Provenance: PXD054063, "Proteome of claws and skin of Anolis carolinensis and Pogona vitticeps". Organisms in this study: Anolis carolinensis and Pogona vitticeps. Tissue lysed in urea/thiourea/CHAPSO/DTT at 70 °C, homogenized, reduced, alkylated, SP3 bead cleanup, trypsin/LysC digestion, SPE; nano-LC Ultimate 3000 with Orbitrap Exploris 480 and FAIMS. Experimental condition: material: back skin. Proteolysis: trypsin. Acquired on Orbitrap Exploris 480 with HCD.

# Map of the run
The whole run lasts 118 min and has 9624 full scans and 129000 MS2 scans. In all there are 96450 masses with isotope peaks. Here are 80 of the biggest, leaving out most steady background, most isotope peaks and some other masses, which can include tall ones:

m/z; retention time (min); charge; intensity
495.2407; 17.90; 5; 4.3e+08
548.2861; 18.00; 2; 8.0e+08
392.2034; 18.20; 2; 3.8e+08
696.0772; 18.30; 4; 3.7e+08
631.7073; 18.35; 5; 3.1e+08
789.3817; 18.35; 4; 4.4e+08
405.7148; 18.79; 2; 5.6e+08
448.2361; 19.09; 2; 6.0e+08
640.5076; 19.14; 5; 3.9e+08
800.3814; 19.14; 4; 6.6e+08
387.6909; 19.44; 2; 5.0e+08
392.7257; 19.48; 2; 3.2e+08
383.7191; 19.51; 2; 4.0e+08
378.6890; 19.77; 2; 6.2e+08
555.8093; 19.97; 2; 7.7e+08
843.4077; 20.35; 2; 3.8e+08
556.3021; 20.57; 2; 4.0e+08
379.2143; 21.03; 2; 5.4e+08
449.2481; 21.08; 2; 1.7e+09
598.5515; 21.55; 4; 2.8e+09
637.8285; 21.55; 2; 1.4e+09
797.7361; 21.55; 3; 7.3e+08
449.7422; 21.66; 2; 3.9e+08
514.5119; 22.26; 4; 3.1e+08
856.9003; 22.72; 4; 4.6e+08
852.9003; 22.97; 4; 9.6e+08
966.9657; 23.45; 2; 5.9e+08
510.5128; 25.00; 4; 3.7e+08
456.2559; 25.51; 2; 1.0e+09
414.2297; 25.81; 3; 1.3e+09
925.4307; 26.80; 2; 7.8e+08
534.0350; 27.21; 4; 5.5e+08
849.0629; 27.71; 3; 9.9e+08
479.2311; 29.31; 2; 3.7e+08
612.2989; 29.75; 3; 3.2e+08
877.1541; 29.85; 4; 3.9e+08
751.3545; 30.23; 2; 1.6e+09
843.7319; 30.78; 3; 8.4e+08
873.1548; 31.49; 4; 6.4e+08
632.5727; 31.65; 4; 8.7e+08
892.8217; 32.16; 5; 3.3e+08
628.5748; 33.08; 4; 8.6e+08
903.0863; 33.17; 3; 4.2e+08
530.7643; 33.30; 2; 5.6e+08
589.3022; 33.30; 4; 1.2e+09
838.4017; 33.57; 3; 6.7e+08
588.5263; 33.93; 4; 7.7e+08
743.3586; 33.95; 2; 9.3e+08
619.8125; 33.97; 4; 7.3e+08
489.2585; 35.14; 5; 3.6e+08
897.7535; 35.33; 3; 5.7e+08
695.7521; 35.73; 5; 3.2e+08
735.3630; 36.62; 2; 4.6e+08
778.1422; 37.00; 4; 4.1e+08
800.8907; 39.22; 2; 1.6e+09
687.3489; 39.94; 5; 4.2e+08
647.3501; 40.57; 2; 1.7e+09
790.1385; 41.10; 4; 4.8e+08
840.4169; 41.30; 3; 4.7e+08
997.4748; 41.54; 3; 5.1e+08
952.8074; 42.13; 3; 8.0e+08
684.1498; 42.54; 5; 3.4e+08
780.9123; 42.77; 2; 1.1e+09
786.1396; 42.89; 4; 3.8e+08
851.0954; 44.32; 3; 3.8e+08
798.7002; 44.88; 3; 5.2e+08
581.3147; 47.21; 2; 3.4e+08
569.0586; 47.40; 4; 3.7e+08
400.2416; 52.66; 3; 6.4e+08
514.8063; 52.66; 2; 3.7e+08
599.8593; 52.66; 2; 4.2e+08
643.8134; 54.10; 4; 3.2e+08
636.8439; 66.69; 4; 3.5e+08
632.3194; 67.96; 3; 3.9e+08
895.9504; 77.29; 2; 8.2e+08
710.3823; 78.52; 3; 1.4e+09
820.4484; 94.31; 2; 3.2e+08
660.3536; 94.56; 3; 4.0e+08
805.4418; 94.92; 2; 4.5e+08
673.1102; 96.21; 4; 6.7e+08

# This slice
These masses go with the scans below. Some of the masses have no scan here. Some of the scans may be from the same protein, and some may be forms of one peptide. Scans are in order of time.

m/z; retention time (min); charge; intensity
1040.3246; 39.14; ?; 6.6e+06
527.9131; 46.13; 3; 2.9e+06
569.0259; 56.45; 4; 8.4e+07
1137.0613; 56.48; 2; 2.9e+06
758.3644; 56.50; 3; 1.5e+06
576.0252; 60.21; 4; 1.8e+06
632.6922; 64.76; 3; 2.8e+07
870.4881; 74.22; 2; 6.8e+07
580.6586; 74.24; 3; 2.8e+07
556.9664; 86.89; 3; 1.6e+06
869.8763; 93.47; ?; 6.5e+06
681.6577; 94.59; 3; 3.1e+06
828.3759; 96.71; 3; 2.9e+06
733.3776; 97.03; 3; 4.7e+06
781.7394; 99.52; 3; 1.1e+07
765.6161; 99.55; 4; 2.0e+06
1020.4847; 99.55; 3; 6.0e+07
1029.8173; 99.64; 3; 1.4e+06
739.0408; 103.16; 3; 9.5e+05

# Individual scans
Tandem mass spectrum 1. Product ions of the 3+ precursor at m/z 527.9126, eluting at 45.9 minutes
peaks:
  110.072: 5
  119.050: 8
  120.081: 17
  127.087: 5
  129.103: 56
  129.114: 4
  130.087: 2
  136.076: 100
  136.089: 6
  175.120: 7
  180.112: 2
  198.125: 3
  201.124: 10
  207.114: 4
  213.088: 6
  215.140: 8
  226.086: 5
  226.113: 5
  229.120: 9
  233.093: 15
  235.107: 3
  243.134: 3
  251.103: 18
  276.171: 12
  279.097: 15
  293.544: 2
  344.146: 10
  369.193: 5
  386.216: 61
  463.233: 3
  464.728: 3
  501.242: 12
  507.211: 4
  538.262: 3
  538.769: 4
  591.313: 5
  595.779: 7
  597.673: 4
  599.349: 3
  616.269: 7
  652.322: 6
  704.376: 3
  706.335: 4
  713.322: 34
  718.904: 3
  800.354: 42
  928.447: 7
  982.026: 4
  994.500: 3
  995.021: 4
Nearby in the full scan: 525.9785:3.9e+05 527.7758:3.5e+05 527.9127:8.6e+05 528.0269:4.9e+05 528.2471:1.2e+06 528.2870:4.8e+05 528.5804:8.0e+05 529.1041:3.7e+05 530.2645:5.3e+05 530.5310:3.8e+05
ID: YDLDFKSPDDPNR (99%)
Source protein: Beta-enolase (ENO3, A0ABM5EJR9)
Peak assignments: {"y1 +R": 175.120, "y3 +PN": 386.216, "y4 +D": 501.242, "y5 +D": 616.269, "y6 +P": 713.322, "y7 +S": 800.354, "y8 +K": 928.447, "y8++": 464.728, "y9++ +F": 538.262, "y10++ +D": 595.779, "y11++ +L": 652.322, "b2 +YD": 279.097, "b4 +LD": 507.211, "y3-NH3": 369.193, "a2": 251.103, "int DL-CO": 201.124, "int PD": 213.088, "int DL": 229.120, "int FK": 276.171, "int DLD": 344.146, "Imm-F": 120.081, "Imm-R": 129.114, "Imm-Y": 136.076, "y9++ iso1": 538.769}

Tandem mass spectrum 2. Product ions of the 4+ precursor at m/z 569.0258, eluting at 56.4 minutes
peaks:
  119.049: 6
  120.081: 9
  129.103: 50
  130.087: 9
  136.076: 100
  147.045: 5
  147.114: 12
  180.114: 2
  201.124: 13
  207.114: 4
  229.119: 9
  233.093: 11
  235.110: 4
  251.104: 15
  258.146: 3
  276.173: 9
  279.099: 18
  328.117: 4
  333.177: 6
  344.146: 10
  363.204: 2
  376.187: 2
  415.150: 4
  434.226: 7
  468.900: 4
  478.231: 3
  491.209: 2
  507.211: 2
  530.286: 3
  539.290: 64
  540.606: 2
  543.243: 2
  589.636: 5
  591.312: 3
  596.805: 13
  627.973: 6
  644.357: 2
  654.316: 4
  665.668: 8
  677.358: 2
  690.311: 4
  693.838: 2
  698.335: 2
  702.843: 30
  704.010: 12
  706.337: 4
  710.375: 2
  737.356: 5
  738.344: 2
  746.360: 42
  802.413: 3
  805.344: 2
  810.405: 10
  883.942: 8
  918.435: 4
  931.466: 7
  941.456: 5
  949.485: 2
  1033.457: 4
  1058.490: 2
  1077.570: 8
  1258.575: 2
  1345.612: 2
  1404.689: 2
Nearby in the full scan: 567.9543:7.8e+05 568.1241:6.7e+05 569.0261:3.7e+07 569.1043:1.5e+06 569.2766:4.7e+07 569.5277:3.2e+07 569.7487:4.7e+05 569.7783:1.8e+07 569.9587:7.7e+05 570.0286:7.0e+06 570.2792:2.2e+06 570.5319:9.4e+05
Compared with scan 1, the neutral mass is about 691.36 Da heavier. Shared peaks include scan 1's b2 and b4. Shifted by that mass, divided by the ion's charge: scan 1's y3 to 1077.570 (y9 here), y6 to 1404.689 (y12 here), y8++ to 810.405 (y14++ here), y9++ to 883.942 (y15++ here), y10++ to 941.456 (y16++ here).
ID: YDLDFKSPDDPNRYITGEK (99%)
Source protein: Beta-enolase (ENO3, A0ABM5EJR9)
Peak assignments: {"y1 +K": 147.114, "y3 +GE": 333.177, "y4 +T": 434.226, "y6 +YI": 710.375, "y9 +PNR": 1077.570, "y9++": 539.290, "y10++ +D": 596.805, "y11++ +D": 654.316, "y12 +P": 1404.689, "y12++": 702.843, "y12+++": 468.900, "y13++ +S": 746.360, "y14++ +K": 810.405, "y14+++": 540.606, "y15++ +F": 883.942, "y15+++": 589.636, "y16++ +D": 941.456, "y16+++": 627.973, "y17+++ +L": 665.668, "y18+++ +D": 704.010, "b2 +YD": 279.099, "b4 +LD": 507.211, "y1-H2O": 129.103, "y1-NH3": 130.087, "y2-H2O": 258.146, "y5-NH3": 530.286, "y12-H2O++": 693.838, "y13-H2O++": 737.356, "a2": 251.104, "int DL-CO": 201.124, "int DL": 229.119, "int FK": 276.173, "int PDD": 328.117, "int DLD": 344.146, "int FKS": 363.204, "int LDF": 376.187, "int SPDD": 415.150, "int DFKS": 478.231, "int PNRYI": 644.357, "Imm-F": 120.081, "Imm-Y": 136.076}

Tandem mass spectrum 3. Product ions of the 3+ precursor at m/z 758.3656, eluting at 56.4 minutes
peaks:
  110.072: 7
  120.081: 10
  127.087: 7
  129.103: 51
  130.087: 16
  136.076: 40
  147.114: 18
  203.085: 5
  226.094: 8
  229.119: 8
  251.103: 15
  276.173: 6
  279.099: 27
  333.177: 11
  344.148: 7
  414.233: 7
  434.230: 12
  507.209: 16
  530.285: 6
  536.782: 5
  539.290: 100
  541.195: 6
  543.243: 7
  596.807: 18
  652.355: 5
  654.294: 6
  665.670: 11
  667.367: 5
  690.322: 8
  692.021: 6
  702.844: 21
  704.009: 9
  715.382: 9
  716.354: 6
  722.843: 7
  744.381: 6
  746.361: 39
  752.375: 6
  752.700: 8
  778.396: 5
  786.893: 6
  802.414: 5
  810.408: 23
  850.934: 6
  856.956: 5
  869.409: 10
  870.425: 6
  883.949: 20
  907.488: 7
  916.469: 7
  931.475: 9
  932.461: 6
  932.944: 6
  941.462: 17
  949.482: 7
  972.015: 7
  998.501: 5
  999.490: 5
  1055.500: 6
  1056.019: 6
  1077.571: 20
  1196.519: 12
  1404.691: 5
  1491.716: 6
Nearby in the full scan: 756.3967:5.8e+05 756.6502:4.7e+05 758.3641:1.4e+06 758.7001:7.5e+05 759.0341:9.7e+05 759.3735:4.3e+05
The same neutral mass as scan 2, in a different charge state and at about the same time. Recurring here: scan 2's y12, y12++, y13++, y14++, y15++, y16++, y17+++ and y18+++.
ID: YDLDFKSPDDPNRYITGEK (99%)
Source protein: Beta-enolase (ENO3, A0ABM5EJR9)
Peak assignments: {"y1 +K": 147.114, "y3 +GE": 333.177, "y4 +T": 434.230, "y9": 1077.571, "y9++": 539.290, "y10++ +D": 596.807, "y12 +PD": 1404.691, "y12++": 702.844, "y13 +S": 1491.716, "y13++": 746.361, "y14++ +K": 810.408, "y15++ +F": 883.949, "y16++ +D": 941.462, "y17+++ +L": 665.670, "y18++ +D": 1055.500, "y18+++": 704.009, "b2 +YD": 279.099, "b4 +LD": 507.209, "b7 +FKS": 869.409, "b10 +PDD": 1196.519, "y1-H2O": 129.103, "y1-NH3": 130.087, "y5-NH3": 530.285, "y16-H2O++": 932.461, "y16-NH3++": 932.944, "a2": 251.103, "precursor-NH3+++": 752.700, "int DL": 229.119, "int FK": 276.173, "int DLD": 344.148, "Imm-F": 120.081, "Imm-Y": 136.076}

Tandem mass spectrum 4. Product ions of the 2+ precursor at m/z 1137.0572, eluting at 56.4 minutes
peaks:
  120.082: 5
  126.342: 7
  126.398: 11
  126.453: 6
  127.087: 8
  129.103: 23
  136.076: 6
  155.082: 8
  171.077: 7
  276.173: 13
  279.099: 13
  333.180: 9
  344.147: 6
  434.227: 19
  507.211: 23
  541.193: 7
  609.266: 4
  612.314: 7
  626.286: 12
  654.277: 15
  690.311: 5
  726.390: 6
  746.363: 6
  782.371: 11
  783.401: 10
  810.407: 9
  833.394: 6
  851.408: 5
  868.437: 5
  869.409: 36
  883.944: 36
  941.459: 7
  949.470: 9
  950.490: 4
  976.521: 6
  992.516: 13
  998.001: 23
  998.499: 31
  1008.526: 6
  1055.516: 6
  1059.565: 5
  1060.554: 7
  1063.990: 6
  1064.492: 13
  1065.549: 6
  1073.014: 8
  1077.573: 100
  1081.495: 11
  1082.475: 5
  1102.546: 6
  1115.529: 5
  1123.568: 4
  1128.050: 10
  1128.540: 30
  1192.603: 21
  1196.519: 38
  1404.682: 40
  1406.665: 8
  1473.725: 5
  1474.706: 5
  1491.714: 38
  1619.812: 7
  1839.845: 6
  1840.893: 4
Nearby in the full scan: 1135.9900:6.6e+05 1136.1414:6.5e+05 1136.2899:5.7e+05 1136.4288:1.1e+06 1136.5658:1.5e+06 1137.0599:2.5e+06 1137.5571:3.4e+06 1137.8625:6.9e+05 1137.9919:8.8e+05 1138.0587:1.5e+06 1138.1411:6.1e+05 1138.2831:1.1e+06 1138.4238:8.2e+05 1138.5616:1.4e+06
Same neutral mass as scan 3, in a different charge state and at about the same time. Shared peaks include scan 3's y9, y12, y13, y13++, y14++, y15++, y16++ and y18++.
ID: YDLDFKSPDDPNRYITGEK (90%)
Source protein: Beta-enolase (ENO3, A0ABM5EJR9)
Peak assignments: {"y3 +GEK": 333.180, "y4 +T": 434.227, "y9": 1077.573, "y10 +D": 1192.603, "y12 +PD": 1404.682, "y13 +S": 1491.714, "y13++": 746.363, "y14 +K": 1619.812, "y14++": 810.407, "y15++ +F": 883.944, "y16++ +D": 941.459, "y17++ +L": 998.001, "y18++ +D": 1055.516, "b2 +YD": 279.099, "b4 +LD": 507.211, "b5 +F": 654.277, "b6 +K": 782.371, "b7 +S": 869.409, "b9 +PD": 1081.495, "b10 +D": 1196.519, "b18++": 1063.990, "y1-H2O": 129.103, "y9-H2O": 1059.565, "y9-NH3": 1060.554, "a5": 626.286, "precursor-H2O++": 1128.050, "precursor-NH3++": 1128.540, "int FK": 276.173, "int DLD": 344.147, "Imm-F": 120.082, "Imm-Y": 136.076, "y17++ iso1": 998.499, "b18++ iso1": 1064.492}

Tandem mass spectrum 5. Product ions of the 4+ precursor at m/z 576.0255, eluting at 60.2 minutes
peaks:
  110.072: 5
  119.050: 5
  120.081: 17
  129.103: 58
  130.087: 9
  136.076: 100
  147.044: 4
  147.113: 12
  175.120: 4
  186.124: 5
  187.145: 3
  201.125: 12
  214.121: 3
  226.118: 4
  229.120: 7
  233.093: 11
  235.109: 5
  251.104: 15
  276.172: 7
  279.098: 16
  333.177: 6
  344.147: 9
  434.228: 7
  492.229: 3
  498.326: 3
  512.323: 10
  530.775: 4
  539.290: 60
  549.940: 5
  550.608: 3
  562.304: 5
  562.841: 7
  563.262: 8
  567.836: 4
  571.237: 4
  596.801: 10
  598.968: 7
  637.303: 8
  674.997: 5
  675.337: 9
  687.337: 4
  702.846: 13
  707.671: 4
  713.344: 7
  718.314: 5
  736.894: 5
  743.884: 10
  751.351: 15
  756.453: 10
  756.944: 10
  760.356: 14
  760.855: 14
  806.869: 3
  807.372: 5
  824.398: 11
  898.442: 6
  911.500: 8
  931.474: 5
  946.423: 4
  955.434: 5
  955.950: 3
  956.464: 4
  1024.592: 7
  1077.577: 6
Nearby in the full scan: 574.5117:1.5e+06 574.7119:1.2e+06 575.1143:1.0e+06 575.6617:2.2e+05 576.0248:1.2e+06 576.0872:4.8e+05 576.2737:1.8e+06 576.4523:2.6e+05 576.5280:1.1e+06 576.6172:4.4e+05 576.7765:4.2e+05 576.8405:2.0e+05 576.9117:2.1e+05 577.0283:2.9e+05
Compared with scan 4, the neutral mass is about 27.97 Da heavier. The peaks in common include scan 4's b2, y3, y4 and y9. Shifted by that mass, divided by the ion's charge: that scan's y13++ to 760.356, y14++ to 824.398, y16++ to 955.434.
ID: YDLDFKS[Formyl]PDDPNRYITGEK (90%)
Source protein: Beta-enolase (ENO3, A0ABM5EJR9)
Peak assignments: {"y1 +K": 147.113, "y3 +GE": 333.177, "y4 +T": 434.228, "y9": 1077.577, "y9++": 539.290, "y10++ +D": 596.801, "y12++ +PD": 702.846, "y13++ +S[Formyl]": 760.356, "y14++ +K": 824.398, "y14+++": 549.940, "y15+++ +F": 598.968, "y16++ +D": 955.434, "y16+++": 637.303, "y17+++ +L": 674.997, "y18+++ +D": 713.344, "b2 +YD": 279.098, "b12++": 718.314, "y1-H2O": 129.103, "y1-NH3": 130.087, "y9-NH3++": 530.775, "y13-H2O++": 751.351, "a2": 251.104, "int DL-CO": 201.125, "int DL": 229.120, "int FK": 276.172, "int DLD": 344.147, "Imm-F": 120.081, "Imm-Y": 136.076, "y17+++ iso1": 675.337, "y13++ iso1": 760.855}

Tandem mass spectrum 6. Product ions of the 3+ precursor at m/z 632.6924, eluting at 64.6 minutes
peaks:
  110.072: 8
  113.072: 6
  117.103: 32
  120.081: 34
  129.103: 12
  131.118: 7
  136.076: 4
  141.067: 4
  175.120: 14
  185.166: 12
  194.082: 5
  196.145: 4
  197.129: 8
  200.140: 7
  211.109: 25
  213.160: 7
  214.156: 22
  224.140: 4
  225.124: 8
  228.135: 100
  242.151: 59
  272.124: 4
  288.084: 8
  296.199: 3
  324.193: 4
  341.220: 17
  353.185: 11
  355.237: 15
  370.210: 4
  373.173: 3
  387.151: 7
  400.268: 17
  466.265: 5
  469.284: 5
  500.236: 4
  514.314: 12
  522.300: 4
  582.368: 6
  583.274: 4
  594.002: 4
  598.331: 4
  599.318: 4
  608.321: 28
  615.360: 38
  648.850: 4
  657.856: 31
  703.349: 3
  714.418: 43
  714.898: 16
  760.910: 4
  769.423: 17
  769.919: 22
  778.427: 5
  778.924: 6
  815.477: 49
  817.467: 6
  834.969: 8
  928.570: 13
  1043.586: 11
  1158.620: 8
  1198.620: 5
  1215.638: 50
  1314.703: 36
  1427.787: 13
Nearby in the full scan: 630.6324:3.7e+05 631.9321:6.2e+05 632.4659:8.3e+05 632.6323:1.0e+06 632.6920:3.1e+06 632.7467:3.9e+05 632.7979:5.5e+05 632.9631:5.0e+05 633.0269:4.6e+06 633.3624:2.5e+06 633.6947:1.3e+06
ID: VQIQIVGDDLTVTNPKR (99%)
Source protein: Beta-enolase (ENO3, A0ABM5EJR9)
Peak assignments: {"y1 +R": 175.120, "y3 +PK": 400.268, "y4 +N": 514.314, "y5 +T": 615.360, "y7 +TV": 815.477, "y8 +L": 928.570, "y9 +D": 1043.586, "y9++": 522.300, "y10 +D": 1158.620, "y11 +G": 1215.638, "y11++": 608.321, "y12 +V": 1314.703, "y12++": 657.856, "y13 +I": 1427.787, "y14++ +Q": 778.427, "y15++ +I": 834.969, "b2 +VQ": 228.135, "b3 +I": 341.220, "b4 +Q": 469.284, "b5 +I": 582.368, "y5-NH3": 598.331, "y11-NH3": 1198.620, "y11-H2O++": 599.318, "y12-H2O++": 648.850, "y14-H2O++": 769.423, "y14-NH3++": 769.919, "b2-NH3": 211.109, "b3-NH3": 324.193, "a2": 200.140, "int IV-CO": 185.166, "int IV": 213.160, "int QI-CO": 214.156, "int QI": 242.151, "int VGD": 272.124, "int GDD": 288.084, "int IQI": 355.237, "int QIQ": 370.210, "int VGDD": 387.151, "y14++ iso1": 778.924}

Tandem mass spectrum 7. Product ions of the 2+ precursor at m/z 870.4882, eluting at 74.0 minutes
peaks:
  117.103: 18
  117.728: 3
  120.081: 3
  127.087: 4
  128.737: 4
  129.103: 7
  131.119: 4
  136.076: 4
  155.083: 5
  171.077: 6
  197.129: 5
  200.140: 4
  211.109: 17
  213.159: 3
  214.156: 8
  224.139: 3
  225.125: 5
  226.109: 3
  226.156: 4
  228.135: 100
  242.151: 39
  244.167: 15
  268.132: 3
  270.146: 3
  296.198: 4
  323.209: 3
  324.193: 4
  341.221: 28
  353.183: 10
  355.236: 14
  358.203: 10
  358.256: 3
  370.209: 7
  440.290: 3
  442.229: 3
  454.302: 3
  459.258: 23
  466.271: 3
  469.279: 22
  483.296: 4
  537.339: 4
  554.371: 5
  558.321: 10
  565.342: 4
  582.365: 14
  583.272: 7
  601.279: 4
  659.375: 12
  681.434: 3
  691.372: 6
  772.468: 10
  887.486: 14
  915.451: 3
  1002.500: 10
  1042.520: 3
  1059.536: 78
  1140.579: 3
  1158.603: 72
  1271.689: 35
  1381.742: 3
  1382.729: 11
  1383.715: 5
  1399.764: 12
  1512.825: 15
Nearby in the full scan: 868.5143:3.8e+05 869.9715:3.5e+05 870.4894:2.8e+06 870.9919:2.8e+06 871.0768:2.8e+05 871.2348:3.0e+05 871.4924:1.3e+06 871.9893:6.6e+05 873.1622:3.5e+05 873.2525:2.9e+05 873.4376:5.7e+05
Compared with scan 6, the neutral mass is about 156.09 Da lighter. The peaks in common include that scan's b2, b3, b4 and b5. Shifted by that mass: scan 6's y3 to 244.167 (y2 here), y5 to 459.258 (y4 here), y7 to 659.375 (y6 here), y8 to 772.468 (y7 here), y9 to 887.486 (y8 here).
ID: VQIQIVGDDLTVTNPK (99%)
Source protein: Beta-enolase (ENO3, A0ABM5EJR9)
Peak assignments: {"y2 +PK": 244.167, "y4 +TN": 459.258, "y5 +V": 558.321, "y6 +T": 659.375, "y7 +L": 772.468, "y8 +D": 887.486, "y9 +D": 1002.500, "y10 +G": 1059.536, "y11 +V": 1158.603, "y12 +I": 1271.689, "y13 +Q": 1399.764, "y14 +I": 1512.825, "b2 +VQ": 228.135, "b3 +I": 341.221, "b4 +Q": 469.279, "b5 +I": 582.365, "b6 +V": 681.434, "y1-H2O": 129.103, "y2-H2O": 226.156, "y4-NH3": 442.229, "y10-NH3": 1042.520, "y11-H2O": 1140.579, "y13-H2O": 1381.742, "y13-H2O++": 691.372, "b2-NH3": 211.109, "b3-H2O": 323.209, "b3-NH3": 324.193, "b5-NH3": 565.342, "a2": 200.140, "a5": 554.371, "int IV": 213.159, "int QI-CO": 214.156, "int QI": 242.151, "int IQI": 355.236, "int QIQ": 370.209, "int IQIV": 454.302, "int QIQI": 483.296}

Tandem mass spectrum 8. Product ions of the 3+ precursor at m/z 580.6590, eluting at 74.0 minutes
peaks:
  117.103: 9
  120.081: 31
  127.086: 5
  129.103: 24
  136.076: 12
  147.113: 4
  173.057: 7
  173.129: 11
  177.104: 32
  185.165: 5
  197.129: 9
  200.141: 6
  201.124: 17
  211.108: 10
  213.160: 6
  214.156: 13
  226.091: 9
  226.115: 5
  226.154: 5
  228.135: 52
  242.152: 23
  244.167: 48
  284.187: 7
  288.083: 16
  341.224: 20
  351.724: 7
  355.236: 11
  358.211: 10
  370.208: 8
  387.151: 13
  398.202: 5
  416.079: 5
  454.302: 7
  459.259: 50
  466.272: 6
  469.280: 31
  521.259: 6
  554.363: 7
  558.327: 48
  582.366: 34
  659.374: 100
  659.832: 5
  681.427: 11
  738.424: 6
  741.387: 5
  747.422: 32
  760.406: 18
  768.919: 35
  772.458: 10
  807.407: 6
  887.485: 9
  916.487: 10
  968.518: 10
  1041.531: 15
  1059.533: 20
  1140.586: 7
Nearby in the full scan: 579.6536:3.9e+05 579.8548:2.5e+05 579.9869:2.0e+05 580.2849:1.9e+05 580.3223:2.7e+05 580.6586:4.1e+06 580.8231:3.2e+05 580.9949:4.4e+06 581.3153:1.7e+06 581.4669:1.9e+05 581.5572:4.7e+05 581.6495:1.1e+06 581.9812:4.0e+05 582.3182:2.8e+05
Same neutral mass as scan 7, in a different charge state and at about the same time. Recurring here: scan 7's b6, y2, y4, y5, y6, y7, y8 and y10.
ID: VQIQIVGDDLTVTNPK (99%)
Source protein: Beta-enolase (ENO3, A0ABM5EJR9)
Peak assignments: {"y1 +K": 147.113, "y2 +P": 244.167, "y3 +N": 358.211, "y4 +T": 459.259, "y5 +V": 558.327, "y6 +T": 659.374, "y7 +L": 772.458, "y8 +D": 887.485, "y10 +GD": 1059.533, "b2 +VQ": 228.135, "b3 +I": 341.224, "b4 +Q": 469.280, "b5 +I": 582.366, "b6 +V": 681.427, "b9 +GDD": 968.518, "y1-H2O": 129.103, "y2-H2O": 226.154, "y10-H2O": 1041.531, "y10-H2O++": 521.259, "y11-H2O": 1140.586, "b2-NH3": 211.108, "a2": 200.141, "int GD": 173.057, "int TV-CO": 173.129, "int IV-CO": 185.165, "int TV": 201.124, "int IV": 213.160, "int QI-CO": 214.156, "int QI": 242.152, "int GDD": 288.083, "int IQI": 355.236, "int QIQ": 370.208, "int VGDD": 387.151, "int IQIV": 454.302}

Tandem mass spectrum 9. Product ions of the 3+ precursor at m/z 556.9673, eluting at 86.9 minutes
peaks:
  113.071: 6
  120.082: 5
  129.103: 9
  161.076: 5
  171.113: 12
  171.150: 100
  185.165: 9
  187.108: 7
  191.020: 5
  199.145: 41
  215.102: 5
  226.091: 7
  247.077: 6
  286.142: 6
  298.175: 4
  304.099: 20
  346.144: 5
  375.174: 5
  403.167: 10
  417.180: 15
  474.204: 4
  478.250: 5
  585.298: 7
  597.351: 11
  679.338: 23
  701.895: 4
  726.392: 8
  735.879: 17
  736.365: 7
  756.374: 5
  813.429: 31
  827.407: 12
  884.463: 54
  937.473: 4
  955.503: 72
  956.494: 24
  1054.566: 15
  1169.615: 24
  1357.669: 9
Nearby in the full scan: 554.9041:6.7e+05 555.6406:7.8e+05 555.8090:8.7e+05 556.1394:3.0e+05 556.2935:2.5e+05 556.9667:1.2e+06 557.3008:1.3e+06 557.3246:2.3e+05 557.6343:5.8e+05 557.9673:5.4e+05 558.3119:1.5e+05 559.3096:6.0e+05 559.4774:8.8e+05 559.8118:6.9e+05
ID: VVIGMDVAASEFFRK (99%)
Source protein: Beta-enolase (ENO3, A0ABM5EJR9)
Peak assignments: {"y4": 597.351, "y5 +E": 726.392, "y6 +S": 813.429, "y7 +A": 884.463, "y8 +A": 955.503, "y8++": 478.250, "y9 +V": 1054.566, "y10 +D": 1169.615, "y10++": 585.298, "y12 +GM": 1357.669, "y12++": 679.338, "y13++ +I": 735.879, "b2 +VV": 199.145, "y1-H2O": 129.103, "y8-H2O": 937.473, "a2": 171.150, "int IG": 171.113, "int DV-CO": 187.108, "int DV": 215.102, "int MD": 247.077, "int DVA": 286.142, "int GMD": 304.099, "int MDV": 346.144, "int GMDV": 403.167, "int IGMD": 417.180, "Imm-F": 120.082}

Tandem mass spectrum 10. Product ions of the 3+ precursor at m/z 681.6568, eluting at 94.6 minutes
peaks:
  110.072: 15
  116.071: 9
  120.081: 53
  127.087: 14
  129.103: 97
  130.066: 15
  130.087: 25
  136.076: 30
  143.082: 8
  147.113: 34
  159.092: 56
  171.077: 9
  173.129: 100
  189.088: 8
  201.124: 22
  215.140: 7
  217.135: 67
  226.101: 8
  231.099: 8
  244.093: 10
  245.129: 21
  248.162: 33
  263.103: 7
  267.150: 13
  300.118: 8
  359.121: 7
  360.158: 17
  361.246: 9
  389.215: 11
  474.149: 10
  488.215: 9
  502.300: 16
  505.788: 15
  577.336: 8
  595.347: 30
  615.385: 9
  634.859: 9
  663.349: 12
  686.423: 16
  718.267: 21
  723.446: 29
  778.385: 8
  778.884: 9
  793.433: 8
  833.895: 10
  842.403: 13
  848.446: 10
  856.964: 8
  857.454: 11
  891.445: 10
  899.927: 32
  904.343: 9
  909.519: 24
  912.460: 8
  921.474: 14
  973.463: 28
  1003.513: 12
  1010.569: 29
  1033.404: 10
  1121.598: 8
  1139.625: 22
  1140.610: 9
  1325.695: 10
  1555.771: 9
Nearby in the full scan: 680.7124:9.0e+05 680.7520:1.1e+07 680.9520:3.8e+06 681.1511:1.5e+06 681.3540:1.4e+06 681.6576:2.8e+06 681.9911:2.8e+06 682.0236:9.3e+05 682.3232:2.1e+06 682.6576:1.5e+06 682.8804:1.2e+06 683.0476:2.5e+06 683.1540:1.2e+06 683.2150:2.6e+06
ID: PFDQDDWETWKSFLTK (99%)
Source protein: Beta-enolase (ENO3, A0ABM5EJR9)
Peak assignments: {"y1 +K": 147.113, "y2 +T": 248.162, "y3 +L": 361.246, "y5 +SF": 595.347, "y6 +K": 723.446, "y7 +W": 909.519, "y8 +T": 1010.569, "y8++": 505.788, "y9 +E": 1139.625, "y10 +W": 1325.695, "y10++": 663.349, "y12 +DD": 1555.771, "y12++": 778.385, "y13++ +Q": 842.403, "y14++ +D": 899.927, "y15++ +F": 973.463, "b2 +PF": 245.129, "b3 +D": 360.158, "b4 +Q": 488.215, "b6 +DD": 718.267, "b7 +W": 904.343, "b8 +E": 1033.404, "y1-H2O": 129.103, "y1-NH3": 130.087, "y2-NH3++": 116.071, "y5-H2O": 577.336, "y9-H2O": 1121.598, "y13-NH3++": 833.895, "a2": 217.135, "int LT": 215.140, "int ET": 231.099, "int DQ": 244.093, "int FD": 263.103, "int DQD": 359.121, "int DQDD": 474.149, "Imm-F": 120.081, "Imm-W": 159.092, "y12++ iso1": 778.884}

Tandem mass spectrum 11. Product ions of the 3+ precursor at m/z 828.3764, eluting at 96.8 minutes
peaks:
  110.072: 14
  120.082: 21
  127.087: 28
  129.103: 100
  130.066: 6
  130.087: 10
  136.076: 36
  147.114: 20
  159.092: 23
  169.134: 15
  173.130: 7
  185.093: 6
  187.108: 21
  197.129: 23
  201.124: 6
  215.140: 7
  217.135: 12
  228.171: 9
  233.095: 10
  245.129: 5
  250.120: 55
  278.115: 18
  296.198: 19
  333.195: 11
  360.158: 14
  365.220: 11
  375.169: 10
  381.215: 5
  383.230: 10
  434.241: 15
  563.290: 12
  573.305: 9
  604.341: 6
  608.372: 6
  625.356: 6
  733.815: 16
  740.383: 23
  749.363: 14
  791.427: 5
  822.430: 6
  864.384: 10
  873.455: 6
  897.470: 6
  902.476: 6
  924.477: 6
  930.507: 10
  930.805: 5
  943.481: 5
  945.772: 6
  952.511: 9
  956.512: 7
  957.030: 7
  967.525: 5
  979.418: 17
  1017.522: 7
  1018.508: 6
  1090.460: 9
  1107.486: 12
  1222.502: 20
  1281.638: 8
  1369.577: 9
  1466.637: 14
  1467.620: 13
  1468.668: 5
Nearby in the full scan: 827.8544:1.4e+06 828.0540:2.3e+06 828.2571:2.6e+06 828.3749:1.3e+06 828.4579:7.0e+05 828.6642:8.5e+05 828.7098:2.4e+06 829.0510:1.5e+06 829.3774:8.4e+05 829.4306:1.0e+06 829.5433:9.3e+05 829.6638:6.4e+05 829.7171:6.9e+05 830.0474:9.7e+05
ID: NYPVVSIEDPFDQDDWETWK (99%)
Source protein: Beta-enolase (ENO3, A0ABM5EJR9)
Peak assignments: {"y1 +K": 147.114, "y2 +W": 333.195, "y3 +T": 434.241, "y4 +E": 563.290, "y5 +W": 749.363, "y6 +D": 864.384, "y7 +D": 979.418, "y8 +Q": 1107.486, "y9 +D": 1222.502, "y10 +F": 1369.577, "y11 +P": 1466.637, "y11++": 733.815, "b2 +NY": 278.115, "b3 +P": 375.169, "b5 +VV": 573.305, "b8 +SIE": 902.476, "y1-H2O": 129.103, "y1-NH3": 130.087, "y8-NH3": 1090.460, "a2": 250.120, "int PV-CO": 169.134, "int SI-CO": 173.130, "int VS": 187.108, "int PV": 197.129, "int SI": 201.124, "int PF-CO": 217.135, "int PF": 245.129, "int PVV": 296.198, "int DPF": 360.158, "int PVVS": 383.230, "int PVVSIE": 625.356, "Imm-F": 120.082, "Imm-Y": 136.076, "Imm-W": 159.092}

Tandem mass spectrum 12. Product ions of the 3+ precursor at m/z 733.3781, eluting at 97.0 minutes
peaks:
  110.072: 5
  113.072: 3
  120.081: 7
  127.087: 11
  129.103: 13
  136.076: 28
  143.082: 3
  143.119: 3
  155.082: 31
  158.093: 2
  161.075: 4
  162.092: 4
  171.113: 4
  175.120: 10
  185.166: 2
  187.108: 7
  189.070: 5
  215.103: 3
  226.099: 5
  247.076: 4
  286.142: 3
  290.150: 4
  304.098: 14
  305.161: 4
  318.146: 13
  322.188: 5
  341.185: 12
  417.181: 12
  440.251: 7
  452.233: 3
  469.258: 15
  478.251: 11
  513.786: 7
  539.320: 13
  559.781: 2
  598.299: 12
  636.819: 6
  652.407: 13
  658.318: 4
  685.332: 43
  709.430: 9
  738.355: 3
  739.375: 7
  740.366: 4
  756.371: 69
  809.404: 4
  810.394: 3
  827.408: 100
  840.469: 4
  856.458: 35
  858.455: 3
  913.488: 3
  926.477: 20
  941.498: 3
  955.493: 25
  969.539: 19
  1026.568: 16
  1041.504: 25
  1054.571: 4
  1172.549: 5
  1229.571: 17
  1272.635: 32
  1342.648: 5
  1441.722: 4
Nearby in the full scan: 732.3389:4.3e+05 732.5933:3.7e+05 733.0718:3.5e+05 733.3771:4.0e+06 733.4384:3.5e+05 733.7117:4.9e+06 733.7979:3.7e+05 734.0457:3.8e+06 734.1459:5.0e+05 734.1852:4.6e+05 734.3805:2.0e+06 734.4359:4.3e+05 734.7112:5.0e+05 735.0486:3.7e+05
ID: [Delta:H(2)C(2)]-AGYPDKVVIGMDVAASEFFR (85%)
Source protein: Beta-enolase (ENO3, A0ABM5EJR9)
Peak assignments: {"y1 +R": 175.120, "y2 +F": 322.188, "y3 +F": 469.258, "y4 +E": 598.299, "y5 +S": 685.332, "y6 +A": 756.371, "y7 +A": 827.408, "y8 +V": 926.477, "y9 +D": 1041.504, "y10 +M": 1172.549, "y11 +G": 1229.571, "y12 +I": 1342.648, "y13 +V": 1441.722, "b2 +[Delta:H(2)C(2)]-AG": 155.082, "b3 +Y": 318.146, "b6 +PDK": 658.318, "b8 +VV": 856.458, "b9 +I": 969.539, "b10 +G": 1026.568, "b10++": 513.786, "b12 +MD": 1272.635, "b12++": 636.819, "y1-NH3": 158.093, "y2-NH3": 305.161, "y3-NH3": 452.233, "y6-H2O": 738.355, "y7-H2O": 809.404, "b7-H2O": 739.375, "b7-NH3": 740.366, "a2": 127.087, "a3": 290.150, "int AA": 143.082, "int IG-CO": 143.119, "int GM-CO": 161.075, "int IG": 171.113, "int DV-CO": 187.108, "int GM": 189.070, "int DV": 215.103, "int MD": 247.076, "int DVA": 286.142, "int GMD": 304.098, "int PDK": 341.185, "int IGMD": 417.181, "int PDKV": 440.251, "int PDKVV": 539.320, "int PDKVVI": 652.407, "Imm-F": 120.081, "Imm-Y": 136.076}

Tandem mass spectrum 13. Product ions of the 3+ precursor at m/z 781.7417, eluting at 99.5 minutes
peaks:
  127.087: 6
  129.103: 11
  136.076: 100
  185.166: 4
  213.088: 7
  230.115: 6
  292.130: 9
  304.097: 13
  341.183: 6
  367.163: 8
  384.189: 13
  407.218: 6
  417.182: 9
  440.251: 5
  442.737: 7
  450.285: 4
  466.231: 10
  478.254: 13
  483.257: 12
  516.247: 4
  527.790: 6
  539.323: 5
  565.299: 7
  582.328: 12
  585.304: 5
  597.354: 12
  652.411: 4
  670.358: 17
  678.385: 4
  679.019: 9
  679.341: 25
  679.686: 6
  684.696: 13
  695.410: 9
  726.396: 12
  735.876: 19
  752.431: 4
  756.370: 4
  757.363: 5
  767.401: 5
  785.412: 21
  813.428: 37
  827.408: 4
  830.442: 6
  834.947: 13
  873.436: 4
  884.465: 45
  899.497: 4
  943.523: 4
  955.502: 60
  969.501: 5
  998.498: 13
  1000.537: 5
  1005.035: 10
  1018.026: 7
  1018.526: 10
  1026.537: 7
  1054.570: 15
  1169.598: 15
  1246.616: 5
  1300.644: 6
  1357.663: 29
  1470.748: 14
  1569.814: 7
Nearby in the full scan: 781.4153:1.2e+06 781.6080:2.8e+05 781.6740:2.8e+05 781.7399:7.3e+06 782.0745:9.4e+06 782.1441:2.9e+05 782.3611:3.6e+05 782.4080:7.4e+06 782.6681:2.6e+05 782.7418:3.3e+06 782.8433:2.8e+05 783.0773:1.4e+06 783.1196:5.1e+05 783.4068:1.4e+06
Against scan 9, the neutral mass is about 674.32 Da heavier. Recurring here: that scan's y8, y8++, y9, y10, y10++, y12, y12++ and y13++.
ID: AGYPDK[Carbamyl]VVIGMDVAASEFFRK (85%)
Source protein: Beta-enolase (ENO3, A0ABM5EJR9)
Peak assignments: {"y3 +FRK": 450.285, "y4 +F": 597.354, "y5 +E": 726.396, "y6 +S": 813.428, "y6++": 407.218, "y7 +A": 884.465, "y7++": 442.737, "y8 +A": 955.502, "y8++": 478.254, "y9 +V": 1054.570, "y9++": 527.790, "y10 +D": 1169.598, "y10++": 585.304, "y11 +M": 1300.644, "y12 +G": 1357.663, "y12++": 679.341, "y13 +I": 1470.748, "y13++": 735.876, "y14 +V": 1569.814, "y14++": 785.412, "y15++ +V": 834.947, "y18++ +PDK[Carbamyl]": 1026.537, "y18+++": 684.696, "b3 +AGY": 292.130, "y1-H2O": 129.103, "y18-NH3++": 1018.026, "b7-H2O": 756.370, "b9-NH3": 969.501, "int PD": 213.088, "int AAS": 230.115, "int GMD": 304.097, "int PDK[Carbamyl]": 384.189, "int IGMD": 417.182, "int PDK[Carbamyl]V": 483.257, "int PDK[Carbamyl]VV": 582.328, "int PDK[Carbamyl]VVI": 695.410, "Imm-Y": 136.076, "y18-NH3++ iso1": 1018.526}

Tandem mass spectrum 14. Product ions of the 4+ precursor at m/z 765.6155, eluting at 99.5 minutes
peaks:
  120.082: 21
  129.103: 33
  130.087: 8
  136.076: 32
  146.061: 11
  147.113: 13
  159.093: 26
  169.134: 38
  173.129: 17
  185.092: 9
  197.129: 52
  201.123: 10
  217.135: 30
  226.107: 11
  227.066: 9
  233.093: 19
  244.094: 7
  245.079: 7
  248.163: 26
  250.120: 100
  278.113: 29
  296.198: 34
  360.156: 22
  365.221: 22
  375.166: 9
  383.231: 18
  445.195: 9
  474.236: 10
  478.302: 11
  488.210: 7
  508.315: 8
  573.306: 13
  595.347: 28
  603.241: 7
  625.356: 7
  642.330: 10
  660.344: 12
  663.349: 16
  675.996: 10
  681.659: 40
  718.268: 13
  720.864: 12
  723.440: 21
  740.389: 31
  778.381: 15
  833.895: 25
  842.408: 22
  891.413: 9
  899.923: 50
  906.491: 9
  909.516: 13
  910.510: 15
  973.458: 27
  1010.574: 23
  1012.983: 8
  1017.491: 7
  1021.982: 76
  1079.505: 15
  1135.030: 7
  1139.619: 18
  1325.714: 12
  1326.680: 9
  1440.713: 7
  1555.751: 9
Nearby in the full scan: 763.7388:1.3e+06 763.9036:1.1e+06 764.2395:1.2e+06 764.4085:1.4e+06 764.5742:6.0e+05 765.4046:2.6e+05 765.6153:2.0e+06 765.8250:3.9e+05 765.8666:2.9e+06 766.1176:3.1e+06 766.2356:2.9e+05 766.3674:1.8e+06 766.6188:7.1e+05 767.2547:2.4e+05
Relative to scan 11, this peptide measures about 576.33 Da heavier. Shared peaks include scan 11's b2, b3, b5 and y1. Shifted by that mass: that scan's y2 to 909.516 (y7 here), y3 to 1010.574 (y8 here), y4 to 1139.619 (y9 here), y5 to 1325.714 (y10 here), y6 to 1440.713 (y11 here).
ID: NYPVVSIEDPFDQDDWETWKSFLTK (99%)
Source protein: Beta-enolase (ENO3, A0ABM5EJR9)
Peak assignments: {"y1 +K": 147.113, "y2 +T": 248.163, "y4 +FL": 508.315, "y5 +S": 595.347, "y6 +K": 723.440, "y7 +W": 909.516, "y8 +T": 1010.574, "y9 +E": 1139.619, "y10 +W": 1325.714, "y10++": 663.349, "y11 +D": 1440.713, "y11++": 720.864, "y12 +D": 1555.751, "y12++": 778.381, "y13++ +Q": 842.408, "y14++ +D": 899.923, "y15++ +F": 973.458, "y16++ +P": 1021.982, "y16+++": 681.659, "y17++ +D": 1079.505, "b2 +NY": 278.113, "b3 +P": 375.166, "b4 +V": 474.236, "b5 +V": 573.306, "b6 +S": 660.344, "b9 +IED": 1017.491, "y1-H2O": 129.103, "y1-NH3": 130.087, "y13-NH3++": 833.895, "y14-NH3++": 891.413, "y16-H2O++": 1012.983, "y18-H2O++": 1135.030, "b6-H2O": 642.330, "a2": 250.120, "int PV-CO": 169.134, "int SI-CO": 173.129, "int PV": 197.129, "int SI": 201.123, "int ED-H2O": 227.066, "int DQ": 244.094, "int ED": 245.079, "int PVV": 296.198, "int DPF": 360.156, "int PVVS": 383.231, "int SIED": 445.195, "int PFDQD": 603.241, "int PVVSIE": 625.356, "int PFDQDD": 718.268, "Imm-F": 120.082, "Imm-Y": 136.076, "Imm-W": 159.093}

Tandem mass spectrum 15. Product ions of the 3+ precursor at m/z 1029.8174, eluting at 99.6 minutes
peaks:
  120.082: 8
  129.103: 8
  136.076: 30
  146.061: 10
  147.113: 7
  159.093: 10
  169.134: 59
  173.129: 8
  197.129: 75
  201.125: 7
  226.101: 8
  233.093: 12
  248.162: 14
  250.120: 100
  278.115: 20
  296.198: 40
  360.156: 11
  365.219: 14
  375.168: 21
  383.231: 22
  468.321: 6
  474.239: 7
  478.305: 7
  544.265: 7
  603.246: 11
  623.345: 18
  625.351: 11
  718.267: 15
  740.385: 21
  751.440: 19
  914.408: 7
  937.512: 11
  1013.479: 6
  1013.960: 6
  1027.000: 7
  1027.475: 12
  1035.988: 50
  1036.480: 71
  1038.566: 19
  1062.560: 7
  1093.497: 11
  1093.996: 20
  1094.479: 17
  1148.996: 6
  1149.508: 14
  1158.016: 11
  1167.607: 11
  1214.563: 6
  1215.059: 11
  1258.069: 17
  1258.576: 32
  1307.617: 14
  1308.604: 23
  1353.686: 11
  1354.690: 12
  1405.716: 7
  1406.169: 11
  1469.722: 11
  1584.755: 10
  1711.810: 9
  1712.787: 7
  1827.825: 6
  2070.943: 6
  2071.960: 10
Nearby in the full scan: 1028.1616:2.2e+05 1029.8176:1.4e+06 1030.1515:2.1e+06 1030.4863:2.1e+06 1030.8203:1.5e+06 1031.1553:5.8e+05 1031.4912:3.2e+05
Relative to scan 14, this peptide measures about 28.00 Da heavier. The peaks in common include scan 14's b2, b3, b4, y1 and y2. Moved by the same mass: that scan's y5 to 623.345, y6 to 751.440, y7 to 937.512, y8 to 1038.566, y9 to 1167.607.
ID: NYPVVSIEDPFDQDDWETWKS[Formyl]FLTK (85%)
Source protein: Beta-enolase (ENO3, A0ABM5EJR9)
Peak assignments: {"y1 +K": 147.113, "y2 +T": 248.162, "y5 +S[Formyl]FL": 623.345, "y6 +K": 751.440, "y7 +W": 937.512, "y8 +T": 1038.566, "y9 +E": 1167.607, "y10 +W": 1353.686, "y13 +QDD": 1711.810, "y16 +PFD": 2070.943, "y16++": 1035.988, "y17++ +D": 1093.497, "y18++ +E": 1158.016, "y19++ +I": 1214.563, "y20++ +S": 1258.069, "y21++ +V": 1307.617, "b2 +NY": 278.115, "b3 +P": 375.168, "b4 +V": 474.239, "y1-H2O": 129.103, "y16-NH3++": 1027.475, "y18-H2O++": 1148.996, "y18-NH3++": 1149.508, "a2": 250.120, "int PV-CO": 169.134, "int SI-CO": 173.129, "int PV": 197.129, "int SI": 201.125, "int PVV": 296.198, "int DPF": 360.156, "int PVVS": 383.231, "int PFDQD": 603.246, "int PFDQDD": 718.267, "Imm-F": 120.082, "Imm-Y": 136.076, "Imm-W": 159.093, "y16++ iso1": 1036.480, "y17++ iso1": 1093.996, "y19++ iso1": 1215.059, "y20++ iso1": 1258.576, "y10 iso1": 1354.690, "y16 iso1": 2071.960}

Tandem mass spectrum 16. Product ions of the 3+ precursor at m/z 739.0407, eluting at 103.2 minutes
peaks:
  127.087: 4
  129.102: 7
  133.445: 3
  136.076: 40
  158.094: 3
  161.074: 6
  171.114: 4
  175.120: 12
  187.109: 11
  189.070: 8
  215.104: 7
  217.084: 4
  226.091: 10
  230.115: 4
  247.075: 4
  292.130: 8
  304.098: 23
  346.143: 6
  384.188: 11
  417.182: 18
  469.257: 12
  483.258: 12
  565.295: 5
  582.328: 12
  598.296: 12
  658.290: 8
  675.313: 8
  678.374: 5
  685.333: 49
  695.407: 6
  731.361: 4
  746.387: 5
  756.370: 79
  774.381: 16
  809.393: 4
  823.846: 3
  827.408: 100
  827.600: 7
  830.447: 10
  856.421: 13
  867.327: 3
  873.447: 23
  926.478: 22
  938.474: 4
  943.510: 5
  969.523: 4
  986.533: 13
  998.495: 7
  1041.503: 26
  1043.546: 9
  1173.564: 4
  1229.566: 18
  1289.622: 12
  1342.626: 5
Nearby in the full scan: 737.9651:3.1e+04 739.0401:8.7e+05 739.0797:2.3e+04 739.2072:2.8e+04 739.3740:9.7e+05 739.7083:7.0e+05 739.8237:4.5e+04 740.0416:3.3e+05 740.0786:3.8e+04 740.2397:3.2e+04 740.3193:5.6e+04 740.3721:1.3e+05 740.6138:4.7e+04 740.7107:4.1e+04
Compared with scan 13, the neutral mass is about 128.10 Da lighter. Shared peaks include scan 13's b3. Moved by the same mass: scan 13's y4 to 469.257 (y3 here), y5 to 598.296 (y4 here), y6 to 685.333 (y5 here), y7 to 756.370 (y6 here), y8 to 827.408 (y7 here).
ID: AGYPDK[Carbamyl]VVIGMDVAASEFFR (85%)
Source protein: Beta-enolase (ENO3, A0ABM5EJR9)
Peak assignments: {"y1 +R": 175.120, "y3 +FF": 469.257, "y4 +E": 598.296, "y5 +S": 685.333, "y6 +A": 756.370, "y7 +A": 827.408, "y8 +V": 926.478, "y9 +D": 1041.503, "y11 +GM": 1229.566, "b3 +AGY": 292.130, "b6 +PDK[Carbamyl]": 675.313, "b7 +V": 774.381, "b8 +V": 873.447, "b9 +I": 986.533, "b10 +G": 1043.546, "b12 +MD": 1289.622, "y1-NH3": 158.094, "b6-NH3": 658.290, "b8-NH3": 856.421, "a7": 746.387, "int GM-CO": 161.074, "int IG": 171.114, "int DV-CO": 187.109, "int GM": 189.070, "int DV": 215.104, "int SE": 217.084, "int AAS": 230.115, "int MD": 247.075, "int GMD": 304.098, "int MDV": 346.143, "int PDK[Carbamyl]": 384.188, "int IGMD": 417.182, "int PDK[Carbamyl]V": 483.258, "int PDK[Carbamyl]VV": 582.328, "int PDK[Carbamyl]VVI": 695.407, "Imm-Y": 136.076}

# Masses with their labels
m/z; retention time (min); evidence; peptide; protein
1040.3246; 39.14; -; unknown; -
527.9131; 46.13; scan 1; YDLDFKSPDDPNR; ENO3
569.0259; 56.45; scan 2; YDLDFKSPDDPNRYITGEK; ENO3
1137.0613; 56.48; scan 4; YDLDFKSPDDPNRYITGEK; ENO3
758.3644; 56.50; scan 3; YDLDFKSPDDPNRYITGEK; ENO3
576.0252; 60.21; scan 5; YDLDFKS[Formyl]PDDPNRYITGEK; ENO3
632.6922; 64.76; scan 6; VQIQIVGDDLTVTNPKR; ENO3
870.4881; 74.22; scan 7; VQIQIVGDDLTVTNPK; ENO3
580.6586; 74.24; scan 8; VQIQIVGDDLTVTNPK; ENO3
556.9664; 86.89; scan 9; VVIGMDVAASEFFRK; ENO3
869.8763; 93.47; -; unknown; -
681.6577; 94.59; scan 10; PFDQDDWETWKSFLTK; ENO3
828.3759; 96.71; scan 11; NYPVVSIEDPFDQDDWETWK; ENO3
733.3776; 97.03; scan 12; [Delta:H(2)C(2)]-AGYPDKVVIGMDVAASEFFR; ENO3
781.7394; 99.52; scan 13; AGYPDK[Carbamyl]VVIGMDVAASEFFRK; ENO3
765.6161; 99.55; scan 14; NYPVVSIEDPFDQDDWETWKSFLTK; ENO3
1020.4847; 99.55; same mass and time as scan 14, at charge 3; NYPVVSIEDPFDQDDWETWKSFLTK; ENO3
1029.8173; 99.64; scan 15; NYPVVSIEDPFDQDDWETWKS[Formyl]FLTK; ENO3
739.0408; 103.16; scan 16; AGYPDK[Carbamyl]VVIGMDVAASEFFR; ENO3

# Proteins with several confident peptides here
- Scans 1, 2, 3, 4, 5, 6, 7, 8, 9, 10, 11, 12, 13, 14, 15 and 16: 10 peptides of Beta-enolase (ENO3, A0ABM5EJR9). These scans cover residues 234-254, 257-275 and 286-327 of its 434 residues.